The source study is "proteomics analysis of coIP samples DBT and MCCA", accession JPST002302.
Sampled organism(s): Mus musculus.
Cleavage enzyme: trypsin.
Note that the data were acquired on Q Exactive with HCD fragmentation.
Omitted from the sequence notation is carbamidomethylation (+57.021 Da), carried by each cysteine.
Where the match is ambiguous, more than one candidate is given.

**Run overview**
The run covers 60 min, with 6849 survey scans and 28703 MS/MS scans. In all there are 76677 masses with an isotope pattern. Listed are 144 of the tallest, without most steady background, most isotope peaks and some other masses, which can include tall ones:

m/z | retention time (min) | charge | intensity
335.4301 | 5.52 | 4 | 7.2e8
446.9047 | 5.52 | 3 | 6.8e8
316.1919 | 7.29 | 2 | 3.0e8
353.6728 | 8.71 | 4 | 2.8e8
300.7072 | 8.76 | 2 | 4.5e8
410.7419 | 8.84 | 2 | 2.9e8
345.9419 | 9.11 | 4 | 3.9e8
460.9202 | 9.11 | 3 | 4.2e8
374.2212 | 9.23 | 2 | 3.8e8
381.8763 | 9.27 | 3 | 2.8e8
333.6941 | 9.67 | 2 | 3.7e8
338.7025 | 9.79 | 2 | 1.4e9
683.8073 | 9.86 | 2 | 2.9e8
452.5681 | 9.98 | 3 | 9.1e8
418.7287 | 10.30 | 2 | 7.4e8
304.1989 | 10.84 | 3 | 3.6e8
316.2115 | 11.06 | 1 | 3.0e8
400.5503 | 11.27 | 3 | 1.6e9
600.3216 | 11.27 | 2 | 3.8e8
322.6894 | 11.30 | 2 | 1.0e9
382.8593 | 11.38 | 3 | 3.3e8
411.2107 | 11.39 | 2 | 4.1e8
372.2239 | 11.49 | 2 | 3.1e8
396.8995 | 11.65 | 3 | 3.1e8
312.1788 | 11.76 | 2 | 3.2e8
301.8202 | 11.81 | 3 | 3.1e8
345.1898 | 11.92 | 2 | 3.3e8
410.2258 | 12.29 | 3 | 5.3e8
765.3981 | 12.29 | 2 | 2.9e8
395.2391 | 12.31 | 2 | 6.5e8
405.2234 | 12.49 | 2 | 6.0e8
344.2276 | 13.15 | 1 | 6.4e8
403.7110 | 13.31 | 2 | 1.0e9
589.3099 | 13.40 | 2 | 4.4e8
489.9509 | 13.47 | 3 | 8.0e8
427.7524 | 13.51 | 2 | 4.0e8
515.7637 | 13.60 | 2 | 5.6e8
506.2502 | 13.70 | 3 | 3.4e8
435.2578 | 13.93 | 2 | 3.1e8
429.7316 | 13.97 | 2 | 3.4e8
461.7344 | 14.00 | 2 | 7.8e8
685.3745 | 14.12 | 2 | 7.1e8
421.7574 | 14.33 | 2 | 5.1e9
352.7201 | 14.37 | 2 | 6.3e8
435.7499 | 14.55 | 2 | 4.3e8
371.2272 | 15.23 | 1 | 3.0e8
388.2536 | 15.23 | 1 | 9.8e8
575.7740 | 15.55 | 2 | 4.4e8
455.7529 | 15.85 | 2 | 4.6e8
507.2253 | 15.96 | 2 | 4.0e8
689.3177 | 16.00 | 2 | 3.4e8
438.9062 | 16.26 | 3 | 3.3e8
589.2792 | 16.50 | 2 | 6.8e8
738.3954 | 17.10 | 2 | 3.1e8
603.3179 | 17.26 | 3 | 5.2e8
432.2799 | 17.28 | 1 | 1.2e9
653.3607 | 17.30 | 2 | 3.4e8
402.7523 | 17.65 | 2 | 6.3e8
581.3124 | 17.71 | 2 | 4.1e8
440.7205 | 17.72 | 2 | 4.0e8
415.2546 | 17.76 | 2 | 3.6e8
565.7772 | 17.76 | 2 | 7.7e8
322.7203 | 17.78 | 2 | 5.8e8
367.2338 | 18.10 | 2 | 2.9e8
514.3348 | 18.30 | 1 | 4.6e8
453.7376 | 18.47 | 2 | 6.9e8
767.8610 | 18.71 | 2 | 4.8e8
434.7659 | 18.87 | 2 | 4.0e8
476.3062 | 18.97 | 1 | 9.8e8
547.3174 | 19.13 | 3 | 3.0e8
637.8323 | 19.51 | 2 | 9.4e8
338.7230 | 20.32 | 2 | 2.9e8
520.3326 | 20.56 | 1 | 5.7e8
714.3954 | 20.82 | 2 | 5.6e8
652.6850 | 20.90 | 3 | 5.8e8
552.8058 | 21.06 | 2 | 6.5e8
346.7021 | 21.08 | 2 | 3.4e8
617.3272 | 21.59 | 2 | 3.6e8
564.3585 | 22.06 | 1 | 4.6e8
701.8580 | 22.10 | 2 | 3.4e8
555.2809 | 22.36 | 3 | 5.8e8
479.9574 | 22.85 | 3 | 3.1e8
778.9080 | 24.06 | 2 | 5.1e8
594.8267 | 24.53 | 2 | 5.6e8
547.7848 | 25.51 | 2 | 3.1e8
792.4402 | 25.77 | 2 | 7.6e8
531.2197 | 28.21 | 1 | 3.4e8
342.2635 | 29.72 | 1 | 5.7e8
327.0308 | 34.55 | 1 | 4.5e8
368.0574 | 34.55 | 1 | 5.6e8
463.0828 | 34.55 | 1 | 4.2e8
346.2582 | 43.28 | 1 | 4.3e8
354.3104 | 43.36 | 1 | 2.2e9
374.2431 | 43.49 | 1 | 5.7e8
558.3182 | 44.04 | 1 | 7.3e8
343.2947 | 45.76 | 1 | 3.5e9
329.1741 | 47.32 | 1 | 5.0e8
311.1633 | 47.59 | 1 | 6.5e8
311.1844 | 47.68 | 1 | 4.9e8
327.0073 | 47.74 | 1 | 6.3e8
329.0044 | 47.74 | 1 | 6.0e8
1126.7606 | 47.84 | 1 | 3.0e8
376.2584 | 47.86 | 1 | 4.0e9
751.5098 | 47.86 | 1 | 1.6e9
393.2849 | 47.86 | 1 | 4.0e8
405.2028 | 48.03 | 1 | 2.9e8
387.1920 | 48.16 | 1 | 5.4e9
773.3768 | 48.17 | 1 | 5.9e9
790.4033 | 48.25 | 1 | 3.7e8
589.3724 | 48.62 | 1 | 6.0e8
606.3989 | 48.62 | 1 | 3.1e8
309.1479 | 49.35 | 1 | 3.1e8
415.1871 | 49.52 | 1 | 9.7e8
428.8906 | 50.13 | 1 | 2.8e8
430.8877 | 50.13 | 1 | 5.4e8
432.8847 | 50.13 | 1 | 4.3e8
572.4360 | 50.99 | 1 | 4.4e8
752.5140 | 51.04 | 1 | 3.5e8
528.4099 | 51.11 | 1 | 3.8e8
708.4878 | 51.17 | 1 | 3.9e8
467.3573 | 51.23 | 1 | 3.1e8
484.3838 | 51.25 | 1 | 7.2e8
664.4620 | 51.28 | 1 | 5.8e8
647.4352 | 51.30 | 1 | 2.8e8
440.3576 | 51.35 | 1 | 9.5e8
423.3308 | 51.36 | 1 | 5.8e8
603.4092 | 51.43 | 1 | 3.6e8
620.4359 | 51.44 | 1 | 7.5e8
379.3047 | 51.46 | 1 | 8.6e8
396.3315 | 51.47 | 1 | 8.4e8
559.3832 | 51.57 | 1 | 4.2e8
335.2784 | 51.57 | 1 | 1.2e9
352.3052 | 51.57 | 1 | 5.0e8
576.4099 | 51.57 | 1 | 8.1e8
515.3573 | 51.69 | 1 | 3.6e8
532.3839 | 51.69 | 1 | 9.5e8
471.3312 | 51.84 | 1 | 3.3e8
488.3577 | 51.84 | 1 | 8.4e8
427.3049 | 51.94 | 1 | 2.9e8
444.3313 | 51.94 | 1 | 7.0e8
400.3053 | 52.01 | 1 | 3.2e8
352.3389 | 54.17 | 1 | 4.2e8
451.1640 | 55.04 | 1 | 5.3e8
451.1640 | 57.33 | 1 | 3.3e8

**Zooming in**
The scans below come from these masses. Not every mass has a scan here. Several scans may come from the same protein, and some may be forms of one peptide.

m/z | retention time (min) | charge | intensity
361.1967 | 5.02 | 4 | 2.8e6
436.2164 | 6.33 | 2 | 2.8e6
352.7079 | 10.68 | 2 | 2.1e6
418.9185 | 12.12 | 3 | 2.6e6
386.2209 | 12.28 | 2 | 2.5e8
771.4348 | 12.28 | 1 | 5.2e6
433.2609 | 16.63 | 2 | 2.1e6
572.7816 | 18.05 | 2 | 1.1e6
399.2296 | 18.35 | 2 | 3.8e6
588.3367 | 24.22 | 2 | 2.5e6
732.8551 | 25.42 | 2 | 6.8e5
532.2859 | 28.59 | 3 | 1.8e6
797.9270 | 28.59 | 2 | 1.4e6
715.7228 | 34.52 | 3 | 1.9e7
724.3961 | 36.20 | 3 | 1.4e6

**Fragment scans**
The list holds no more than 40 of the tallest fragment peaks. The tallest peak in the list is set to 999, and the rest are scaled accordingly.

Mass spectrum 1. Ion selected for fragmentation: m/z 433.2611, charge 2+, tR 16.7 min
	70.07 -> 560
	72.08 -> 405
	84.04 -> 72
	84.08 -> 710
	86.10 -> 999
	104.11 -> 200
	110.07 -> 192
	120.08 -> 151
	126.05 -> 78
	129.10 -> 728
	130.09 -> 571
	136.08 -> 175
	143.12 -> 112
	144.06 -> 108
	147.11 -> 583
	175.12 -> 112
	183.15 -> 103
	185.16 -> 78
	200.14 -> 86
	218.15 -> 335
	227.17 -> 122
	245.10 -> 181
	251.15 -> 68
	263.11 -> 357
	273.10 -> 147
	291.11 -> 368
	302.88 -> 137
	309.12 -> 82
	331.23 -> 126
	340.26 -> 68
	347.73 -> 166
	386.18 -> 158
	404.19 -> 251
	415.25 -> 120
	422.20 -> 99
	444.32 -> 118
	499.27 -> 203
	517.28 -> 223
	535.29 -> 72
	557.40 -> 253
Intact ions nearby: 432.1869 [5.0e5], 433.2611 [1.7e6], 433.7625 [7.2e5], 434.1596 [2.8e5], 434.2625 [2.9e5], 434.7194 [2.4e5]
Shortlist:
- [Acetyl]-EHLLLAK - 80%
Assigned peaks: 84.04 Imm-E-18; 84.08 Imm-K-17; 86.10 Imm-L/I; 110.07 Imm-H; 129.10 y1-18; 130.09 y1-17; 144.06 a1; 147.11 y1; 200.14 y2-18; 218.15 y2; 227.17 internal LL; 251.15 internal HL; 291.11 b2-18; 309.12 b2; 331.23 y3; 340.26 internal LLL; 347.73 y6^2; 404.19 b3-18; 422.20 b3; 444.32 y4; 517.28 b4-18; 535.29 b4; 557.40 y5

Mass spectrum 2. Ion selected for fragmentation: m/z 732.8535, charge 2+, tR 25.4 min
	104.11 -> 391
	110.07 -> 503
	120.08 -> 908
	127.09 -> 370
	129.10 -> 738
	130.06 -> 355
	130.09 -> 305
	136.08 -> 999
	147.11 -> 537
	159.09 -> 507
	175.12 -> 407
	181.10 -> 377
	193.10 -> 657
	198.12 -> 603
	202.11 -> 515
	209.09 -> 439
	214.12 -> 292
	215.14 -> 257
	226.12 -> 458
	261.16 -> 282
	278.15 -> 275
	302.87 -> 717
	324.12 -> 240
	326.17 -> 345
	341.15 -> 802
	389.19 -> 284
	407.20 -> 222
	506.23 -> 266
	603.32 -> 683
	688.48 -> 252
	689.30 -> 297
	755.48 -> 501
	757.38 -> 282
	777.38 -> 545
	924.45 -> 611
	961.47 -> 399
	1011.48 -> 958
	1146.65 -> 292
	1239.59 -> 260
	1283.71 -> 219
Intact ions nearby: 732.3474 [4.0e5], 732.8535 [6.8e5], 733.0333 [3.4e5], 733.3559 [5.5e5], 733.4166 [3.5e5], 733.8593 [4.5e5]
Shortlist:
- [Delta:H(2)C(2)]-QADLSFSSPVEMK - 80%
Assigned peaks: 120.08 Imm-F; 127.09 a1; 129.10 y1-18; 130.09 y1-17; 147.11 y1; 198.12 a2; 209.09 b2-17; 226.12 b2; 278.15 y2; 324.12 b3-17; 326.17 internal PVE; 341.15 b3; 389.19 y3-18; 407.20 y3; 603.32 y5; 777.38 y7; 924.45 y8; 1011.48 y9; 1239.59 y11

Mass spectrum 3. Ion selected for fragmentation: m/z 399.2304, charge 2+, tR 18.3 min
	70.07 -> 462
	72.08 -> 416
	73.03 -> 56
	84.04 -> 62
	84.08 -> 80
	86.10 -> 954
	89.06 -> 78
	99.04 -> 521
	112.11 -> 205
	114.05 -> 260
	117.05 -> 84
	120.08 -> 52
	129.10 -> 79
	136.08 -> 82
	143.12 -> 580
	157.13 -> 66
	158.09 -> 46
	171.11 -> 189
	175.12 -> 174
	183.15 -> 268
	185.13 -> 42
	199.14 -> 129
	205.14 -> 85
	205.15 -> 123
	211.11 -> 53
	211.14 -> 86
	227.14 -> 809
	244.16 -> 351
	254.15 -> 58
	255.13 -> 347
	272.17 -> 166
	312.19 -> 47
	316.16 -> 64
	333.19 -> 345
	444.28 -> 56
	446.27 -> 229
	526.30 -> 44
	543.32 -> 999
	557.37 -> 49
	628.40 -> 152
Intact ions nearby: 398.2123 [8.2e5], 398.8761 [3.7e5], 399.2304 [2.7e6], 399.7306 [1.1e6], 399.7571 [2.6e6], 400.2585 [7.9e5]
Shortlist:
- [Delta:H(2)C(2)]-LDPITGR - 85%
Assigned peaks: 70.07 Imm-P; 86.10 Imm-L/I; 112.11 a1; 158.09 y1-17; 175.12 y1; 183.15 internal PI-28; 211.14 internal PI; 227.14 a2; 255.13 b2; 272.17 y5^2; 312.19 internal PIT; 316.16 y3-17; 333.19 y3; 446.27 y4; 526.30 y5-17; 543.32 y5

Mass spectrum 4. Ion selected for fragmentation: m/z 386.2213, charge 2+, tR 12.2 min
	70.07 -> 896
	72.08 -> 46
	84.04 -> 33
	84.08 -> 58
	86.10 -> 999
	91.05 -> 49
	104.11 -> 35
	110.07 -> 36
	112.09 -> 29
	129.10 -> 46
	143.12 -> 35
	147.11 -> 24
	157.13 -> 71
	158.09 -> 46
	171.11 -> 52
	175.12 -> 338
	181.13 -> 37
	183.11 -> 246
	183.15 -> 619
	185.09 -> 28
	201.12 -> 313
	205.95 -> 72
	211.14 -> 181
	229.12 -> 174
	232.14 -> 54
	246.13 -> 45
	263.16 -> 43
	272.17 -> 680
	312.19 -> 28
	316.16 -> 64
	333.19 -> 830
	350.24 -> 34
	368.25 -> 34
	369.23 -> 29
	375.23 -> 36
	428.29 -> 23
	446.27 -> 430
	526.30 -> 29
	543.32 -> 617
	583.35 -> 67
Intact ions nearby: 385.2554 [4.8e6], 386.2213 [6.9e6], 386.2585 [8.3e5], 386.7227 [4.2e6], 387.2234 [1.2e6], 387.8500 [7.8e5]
Compared with scan 3, the neutral mass is about 26.02 Da lighter. The peaks in common include that scan's y1, y3, y4, y5 and y5^2. Shifted by that mass: that scan's b2 to 229.12.
Shortlist:
- LDPITGR - 98%
Assigned peaks: 70.07 Imm-P; 86.10 Imm-L/I; 112.09 Imm-R-17; 158.09 y1-17; 175.12 y1; 183.15 internal PI-28; 201.12 a2; 211.14 internal PI; 229.12 b2; 232.14 y2; 263.16 y5-18^2; 272.17 y5^2; 312.19 internal PIT; 316.16 y3-17; 333.19 y3; 446.27 y4; 526.30 y5-17; 543.32 y5

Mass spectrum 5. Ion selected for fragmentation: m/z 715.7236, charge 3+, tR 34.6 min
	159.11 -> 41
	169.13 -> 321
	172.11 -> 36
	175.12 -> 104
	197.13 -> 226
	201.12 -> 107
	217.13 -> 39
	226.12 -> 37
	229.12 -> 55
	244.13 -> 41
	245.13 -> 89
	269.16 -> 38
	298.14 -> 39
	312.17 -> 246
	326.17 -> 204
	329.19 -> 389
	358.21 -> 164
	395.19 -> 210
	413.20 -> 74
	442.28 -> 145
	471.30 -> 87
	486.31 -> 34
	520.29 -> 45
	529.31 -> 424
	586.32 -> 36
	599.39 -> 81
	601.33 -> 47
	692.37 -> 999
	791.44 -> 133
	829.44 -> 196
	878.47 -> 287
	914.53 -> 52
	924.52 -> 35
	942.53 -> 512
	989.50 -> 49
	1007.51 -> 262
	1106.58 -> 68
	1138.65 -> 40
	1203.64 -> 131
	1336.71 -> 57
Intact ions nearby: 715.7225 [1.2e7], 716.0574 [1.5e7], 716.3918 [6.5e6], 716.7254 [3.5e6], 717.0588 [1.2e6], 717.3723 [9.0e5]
Shortlist:
- DLDKPFLLPVESVYSIPGR - 99%
Assigned peaks: 169.13 internal PV-28; 175.12 y1; 197.13 internal PV; 201.12 a2; 217.13 internal PF-28; 229.12 b2; 244.13 internal DK; 245.13 internal PF; 312.17 y3-17; 326.17 internal PVE; 329.19 y3; 358.21 internal PFL; 413.20 internal PVES; 442.28 y4; 471.30 internal PFLL; 486.31 internal KPFL; 520.29 b9^2; 529.31 y5; 692.37 y6; 791.44 y7; 829.44 b7; 878.47 y8; 914.53 a8; 924.52 b8-18; 942.53 b8; 989.50 y9-18; 1007.51 y9; 1106.58 y10; 1138.65 b10; 1203.64 y11; 1336.71 b12-18

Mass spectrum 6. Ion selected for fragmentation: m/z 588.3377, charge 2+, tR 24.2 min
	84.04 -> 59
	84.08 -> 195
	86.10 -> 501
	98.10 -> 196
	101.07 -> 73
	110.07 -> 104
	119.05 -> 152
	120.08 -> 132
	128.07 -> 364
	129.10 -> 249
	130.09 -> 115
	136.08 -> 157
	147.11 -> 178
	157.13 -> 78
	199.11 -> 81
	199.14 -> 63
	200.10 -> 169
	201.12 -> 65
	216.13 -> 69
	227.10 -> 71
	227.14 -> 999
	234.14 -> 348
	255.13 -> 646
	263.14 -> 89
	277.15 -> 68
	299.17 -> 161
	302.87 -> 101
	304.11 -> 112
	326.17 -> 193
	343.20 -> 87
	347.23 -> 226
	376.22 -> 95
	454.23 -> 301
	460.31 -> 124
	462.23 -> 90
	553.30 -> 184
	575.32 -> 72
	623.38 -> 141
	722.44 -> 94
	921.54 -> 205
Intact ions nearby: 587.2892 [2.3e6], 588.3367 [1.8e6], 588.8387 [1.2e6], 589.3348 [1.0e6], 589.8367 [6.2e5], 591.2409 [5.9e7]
Shortlist:
- [Delta:H(2)C(2)]-VEAQVYILSK - 90%
Assigned peaks: 84.04 Imm-E-18; 84.08 Imm-K-17; 86.10 Imm-L/I; 98.10 a1; 101.07 Imm-Q; 129.10 y1-18; 130.09 y1-17; 136.08 Imm-Y; 147.11 y1; 200.10 internal AQ; 201.12 internal LS; 216.13 y2-18; 227.14 a2; 234.14 y2; 255.13 b2; 263.14 internal VY; 277.15 internal YI; 299.17 internal AQV; 326.17 b3; 347.23 y3; 376.22 internal VYI; 454.23 b4; 460.31 y4; 462.23 internal AQVY; 553.30 b5; 623.38 y5; 722.44 y6; 921.54 y8

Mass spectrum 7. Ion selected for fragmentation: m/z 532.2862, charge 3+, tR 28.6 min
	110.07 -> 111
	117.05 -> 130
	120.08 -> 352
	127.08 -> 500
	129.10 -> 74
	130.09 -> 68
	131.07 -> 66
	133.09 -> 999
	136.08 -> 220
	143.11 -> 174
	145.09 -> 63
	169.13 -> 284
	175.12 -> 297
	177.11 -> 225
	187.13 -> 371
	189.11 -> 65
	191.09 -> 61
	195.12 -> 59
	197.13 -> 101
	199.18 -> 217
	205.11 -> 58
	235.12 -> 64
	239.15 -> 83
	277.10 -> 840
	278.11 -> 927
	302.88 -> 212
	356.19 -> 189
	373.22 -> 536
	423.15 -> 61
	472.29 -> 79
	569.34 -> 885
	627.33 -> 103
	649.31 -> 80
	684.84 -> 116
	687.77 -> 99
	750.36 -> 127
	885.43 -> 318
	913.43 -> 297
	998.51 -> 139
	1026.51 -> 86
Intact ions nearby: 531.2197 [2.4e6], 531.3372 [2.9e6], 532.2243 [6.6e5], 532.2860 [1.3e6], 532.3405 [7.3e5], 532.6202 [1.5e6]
Shortlist:
- LLDAVDTYIPVPTR, carrying a sodium ion in place of a proton (+21.982 Da) at an undetermined site - 90%
Assigned peaks: 136.08 Imm-Y; 175.12 y1; 199.18 a2; 356.19 y3-17; 373.22 y3; 423.15 internal DAVD[Cation:Na]; 472.29 y4; 569.34 y5; 627.33 y11^2; 649.31 b6; 684.84 y12^2; 750.36 b7; 885.43 a8; 913.43 b8; 998.51 a9; 1026.51 b9

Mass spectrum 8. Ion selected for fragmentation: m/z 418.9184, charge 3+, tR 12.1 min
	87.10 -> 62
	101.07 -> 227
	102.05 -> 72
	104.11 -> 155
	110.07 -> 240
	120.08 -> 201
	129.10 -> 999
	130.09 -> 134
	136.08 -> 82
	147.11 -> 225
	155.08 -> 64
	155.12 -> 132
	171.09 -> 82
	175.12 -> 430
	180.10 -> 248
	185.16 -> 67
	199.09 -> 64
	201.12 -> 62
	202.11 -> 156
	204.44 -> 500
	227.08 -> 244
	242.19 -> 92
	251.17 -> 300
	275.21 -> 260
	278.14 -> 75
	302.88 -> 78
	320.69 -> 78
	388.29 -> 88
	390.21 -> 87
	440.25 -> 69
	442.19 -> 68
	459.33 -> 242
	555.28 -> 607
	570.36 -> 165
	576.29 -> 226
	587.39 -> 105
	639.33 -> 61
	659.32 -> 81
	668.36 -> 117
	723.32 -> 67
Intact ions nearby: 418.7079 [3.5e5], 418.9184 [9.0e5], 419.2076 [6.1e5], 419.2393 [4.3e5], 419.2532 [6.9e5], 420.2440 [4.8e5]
Shortlist:
- [Delta:H(2)C(2)]-LKGDDLQAIKK - 85%
Assigned peaks: 101.07 Imm-Q; 129.10 y1-18; 130.09 y1-17; 147.11 y1; 251.17 b2-17; 275.21 y2; 278.14 b5^2; 388.29 y3; 440.25 b4; 459.33 y4; 555.28 b5; 570.36 y5-17; 587.39 y5; 668.36 b6

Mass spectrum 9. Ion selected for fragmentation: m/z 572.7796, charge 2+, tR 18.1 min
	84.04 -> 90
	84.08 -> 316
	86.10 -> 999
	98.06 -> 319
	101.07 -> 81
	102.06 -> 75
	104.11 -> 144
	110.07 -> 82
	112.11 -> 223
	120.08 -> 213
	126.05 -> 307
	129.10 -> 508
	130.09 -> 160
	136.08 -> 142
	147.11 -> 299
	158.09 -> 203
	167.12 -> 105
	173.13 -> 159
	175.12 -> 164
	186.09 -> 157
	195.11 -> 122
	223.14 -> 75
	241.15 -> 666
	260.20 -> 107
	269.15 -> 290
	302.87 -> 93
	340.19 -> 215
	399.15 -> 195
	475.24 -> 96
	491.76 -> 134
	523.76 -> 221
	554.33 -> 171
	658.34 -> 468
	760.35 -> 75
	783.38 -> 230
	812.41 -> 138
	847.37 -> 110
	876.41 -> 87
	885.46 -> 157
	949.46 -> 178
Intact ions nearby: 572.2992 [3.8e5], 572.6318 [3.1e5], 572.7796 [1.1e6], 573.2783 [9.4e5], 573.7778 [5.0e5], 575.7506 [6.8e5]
Shortlist:
- [Delta:H(2)C(2)]-ELAM[Oxidation]PGEDLK - 90%
Assigned peaks: 84.04 Imm-E-18; 84.08 Imm-K-17; 86.10 Imm-L/I; 102.06 Imm-E; 129.10 y1-18; 130.09 y1-17; 147.11 y1; 241.15 a2; 260.20 y2; 269.15 b2; 340.19 b3; 399.15 internal PGED; 658.34 y6; 812.41 y8-64; 876.41 y8

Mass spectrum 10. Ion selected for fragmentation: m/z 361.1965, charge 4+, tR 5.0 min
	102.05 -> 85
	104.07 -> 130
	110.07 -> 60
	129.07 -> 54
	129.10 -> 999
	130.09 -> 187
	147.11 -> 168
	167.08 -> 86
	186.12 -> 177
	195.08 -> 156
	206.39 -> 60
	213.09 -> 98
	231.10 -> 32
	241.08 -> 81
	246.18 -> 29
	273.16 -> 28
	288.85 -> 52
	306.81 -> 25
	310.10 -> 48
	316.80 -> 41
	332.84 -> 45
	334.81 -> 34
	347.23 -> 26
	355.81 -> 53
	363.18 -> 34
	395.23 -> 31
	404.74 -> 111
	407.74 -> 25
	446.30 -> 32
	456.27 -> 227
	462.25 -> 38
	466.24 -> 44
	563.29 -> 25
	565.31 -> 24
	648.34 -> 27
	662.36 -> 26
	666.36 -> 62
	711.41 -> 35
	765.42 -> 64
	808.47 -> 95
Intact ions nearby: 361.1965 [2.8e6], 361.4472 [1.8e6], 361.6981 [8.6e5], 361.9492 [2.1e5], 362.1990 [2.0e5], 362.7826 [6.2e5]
Shortlist: unassigned

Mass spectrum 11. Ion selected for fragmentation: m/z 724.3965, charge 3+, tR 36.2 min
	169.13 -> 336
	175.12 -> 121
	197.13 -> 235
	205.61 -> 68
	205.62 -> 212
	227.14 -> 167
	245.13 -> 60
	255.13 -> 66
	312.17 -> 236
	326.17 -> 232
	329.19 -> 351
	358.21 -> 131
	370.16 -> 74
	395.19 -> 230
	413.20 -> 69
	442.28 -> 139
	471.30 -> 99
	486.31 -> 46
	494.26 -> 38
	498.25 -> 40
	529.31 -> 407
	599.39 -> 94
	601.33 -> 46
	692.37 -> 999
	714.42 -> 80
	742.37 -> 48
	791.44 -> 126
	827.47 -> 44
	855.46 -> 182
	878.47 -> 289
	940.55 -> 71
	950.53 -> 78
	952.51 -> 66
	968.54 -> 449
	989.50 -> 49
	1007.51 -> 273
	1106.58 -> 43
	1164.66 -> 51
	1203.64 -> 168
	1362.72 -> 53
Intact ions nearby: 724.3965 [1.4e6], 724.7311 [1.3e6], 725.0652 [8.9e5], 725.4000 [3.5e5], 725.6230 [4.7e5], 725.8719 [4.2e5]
Compared with scan 5, this peptide measures about 26.02 Da heavier. The peaks in common include scan 5's y4, y5, y6, y7, y8, y9, y10 and y11. Shifted by that mass: that scan's b2 to 255.13, b7 to 855.46, b8 to 968.54, b10 to 1164.66.
Shortlist:
- [Delta:H(2)C(2)]-DLDKPFLLPVESVYSIPGR - 85%
Assigned peaks: 169.13 internal PV-28; 175.12 y1; 197.13 internal PV; 227.14 a2; 245.13 internal PF; 255.13 b2; 312.17 y3-17; 326.17 internal PVE; 329.19 y3; 358.21 internal PFL; 370.16 b3; 413.20 internal PVES; 442.28 y4; 471.30 internal PFLL; 486.31 internal KPFL; 498.25 b4; 529.31 y5; 692.37 y6; 742.37 b6; 791.44 y7; 827.47 a7; 855.46 b7; 878.47 y8; 940.55 a8; 950.53 b8-18; 968.54 b8; 989.50 y9-18; 1007.51 y9; 1106.58 y10; 1164.66 b10; 1203.64 y11; 1362.72 b12-18

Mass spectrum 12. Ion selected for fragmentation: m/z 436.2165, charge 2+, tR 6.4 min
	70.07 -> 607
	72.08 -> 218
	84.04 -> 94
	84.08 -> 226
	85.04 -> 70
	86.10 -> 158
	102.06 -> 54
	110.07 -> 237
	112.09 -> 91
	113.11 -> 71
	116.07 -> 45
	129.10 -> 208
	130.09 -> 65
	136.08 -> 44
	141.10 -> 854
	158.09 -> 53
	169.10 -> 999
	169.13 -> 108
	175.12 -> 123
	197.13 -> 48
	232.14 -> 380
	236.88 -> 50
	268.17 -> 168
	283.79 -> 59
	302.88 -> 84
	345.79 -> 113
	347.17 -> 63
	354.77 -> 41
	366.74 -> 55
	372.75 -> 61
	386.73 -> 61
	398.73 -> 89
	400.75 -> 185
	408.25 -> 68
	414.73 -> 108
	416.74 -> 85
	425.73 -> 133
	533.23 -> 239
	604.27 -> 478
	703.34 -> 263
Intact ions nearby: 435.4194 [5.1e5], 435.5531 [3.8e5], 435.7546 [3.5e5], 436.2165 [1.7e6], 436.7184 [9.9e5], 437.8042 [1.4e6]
Shortlist:
- [Delta:H(2)C(2)]-AAVAGEDGR - 85%
Assigned peaks: 70.07 a1; 72.08 Imm-V; 84.04 Imm-E-18; 102.06 Imm-E; 112.09 Imm-R-17; 141.10 a2; 158.09 y1-17; 169.10 b2; 175.12 y1; 232.14 y2; 268.17 b3; 347.17 y3; 533.23 y5; 604.27 y6; 703.34 y7

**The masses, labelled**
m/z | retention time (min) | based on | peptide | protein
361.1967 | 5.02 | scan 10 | unknown | -
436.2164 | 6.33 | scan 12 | [Delta:H(2)C(2)]-AAVAGEDGR | Hnrnpc
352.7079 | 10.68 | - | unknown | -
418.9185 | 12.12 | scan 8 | [Delta:H(2)C(2)]-LKGDDLQAIKK | Hnrnpc
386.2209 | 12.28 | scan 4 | LDPITGR | Hnrnpd
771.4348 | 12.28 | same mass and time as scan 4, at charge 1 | LDPITGR | Hnrnpd
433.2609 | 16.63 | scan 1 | [Acetyl]-EHLLLAK (uncertain) | Tufm, if the peptide is right
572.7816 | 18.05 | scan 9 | [Delta:H(2)C(2)]-ELAM[Oxidation]PGEDLK | Tufm
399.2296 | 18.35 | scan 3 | [Delta:H(2)C(2)]-LDPITGR | Hnrnpd
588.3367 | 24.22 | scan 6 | [Delta:H(2)C(2)]-VEAQVYILSK | Tufm
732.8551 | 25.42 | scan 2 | [Delta:H(2)C(2)]-QADLSFSSPVEMK (uncertain) | Hnrnpc, if the peptide is right
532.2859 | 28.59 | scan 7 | LLDAVDTYIPVPTR with a sodium ion in place of a proton (+21.982 Da); the site is not settled | Tufm
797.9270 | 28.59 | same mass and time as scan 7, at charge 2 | LLDAVDTYIPVPTR, carrying a sodium ion in place of a proton (+21.982 Da) at an undetermined site | Tufm
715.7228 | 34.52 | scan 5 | DLDKPFLLPVESVYSIPGR | Tufm
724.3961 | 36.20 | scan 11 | [Delta:H(2)C(2)]-DLDKPFLLPVESVYSIPGR | Tufm

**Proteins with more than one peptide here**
- Scans 5, 6, 7, 9 and 11: 4 peptides of Elongation factor Tu, mitochondrial (Tufm, Q8BFR5). These scans cover residues 239-271, 352-361 and 396-405 of its 452 residues. Scan 1 may belong here too.
- Scans 8 and 12: 2 peptides of Heterogeneous nuclear ribonucleoproteins C1/C2 (Hnrnpc, Q9Z204). These scans cover residues 65-73 and 189-199 of its 313 residues. Scan 2 may belong here too.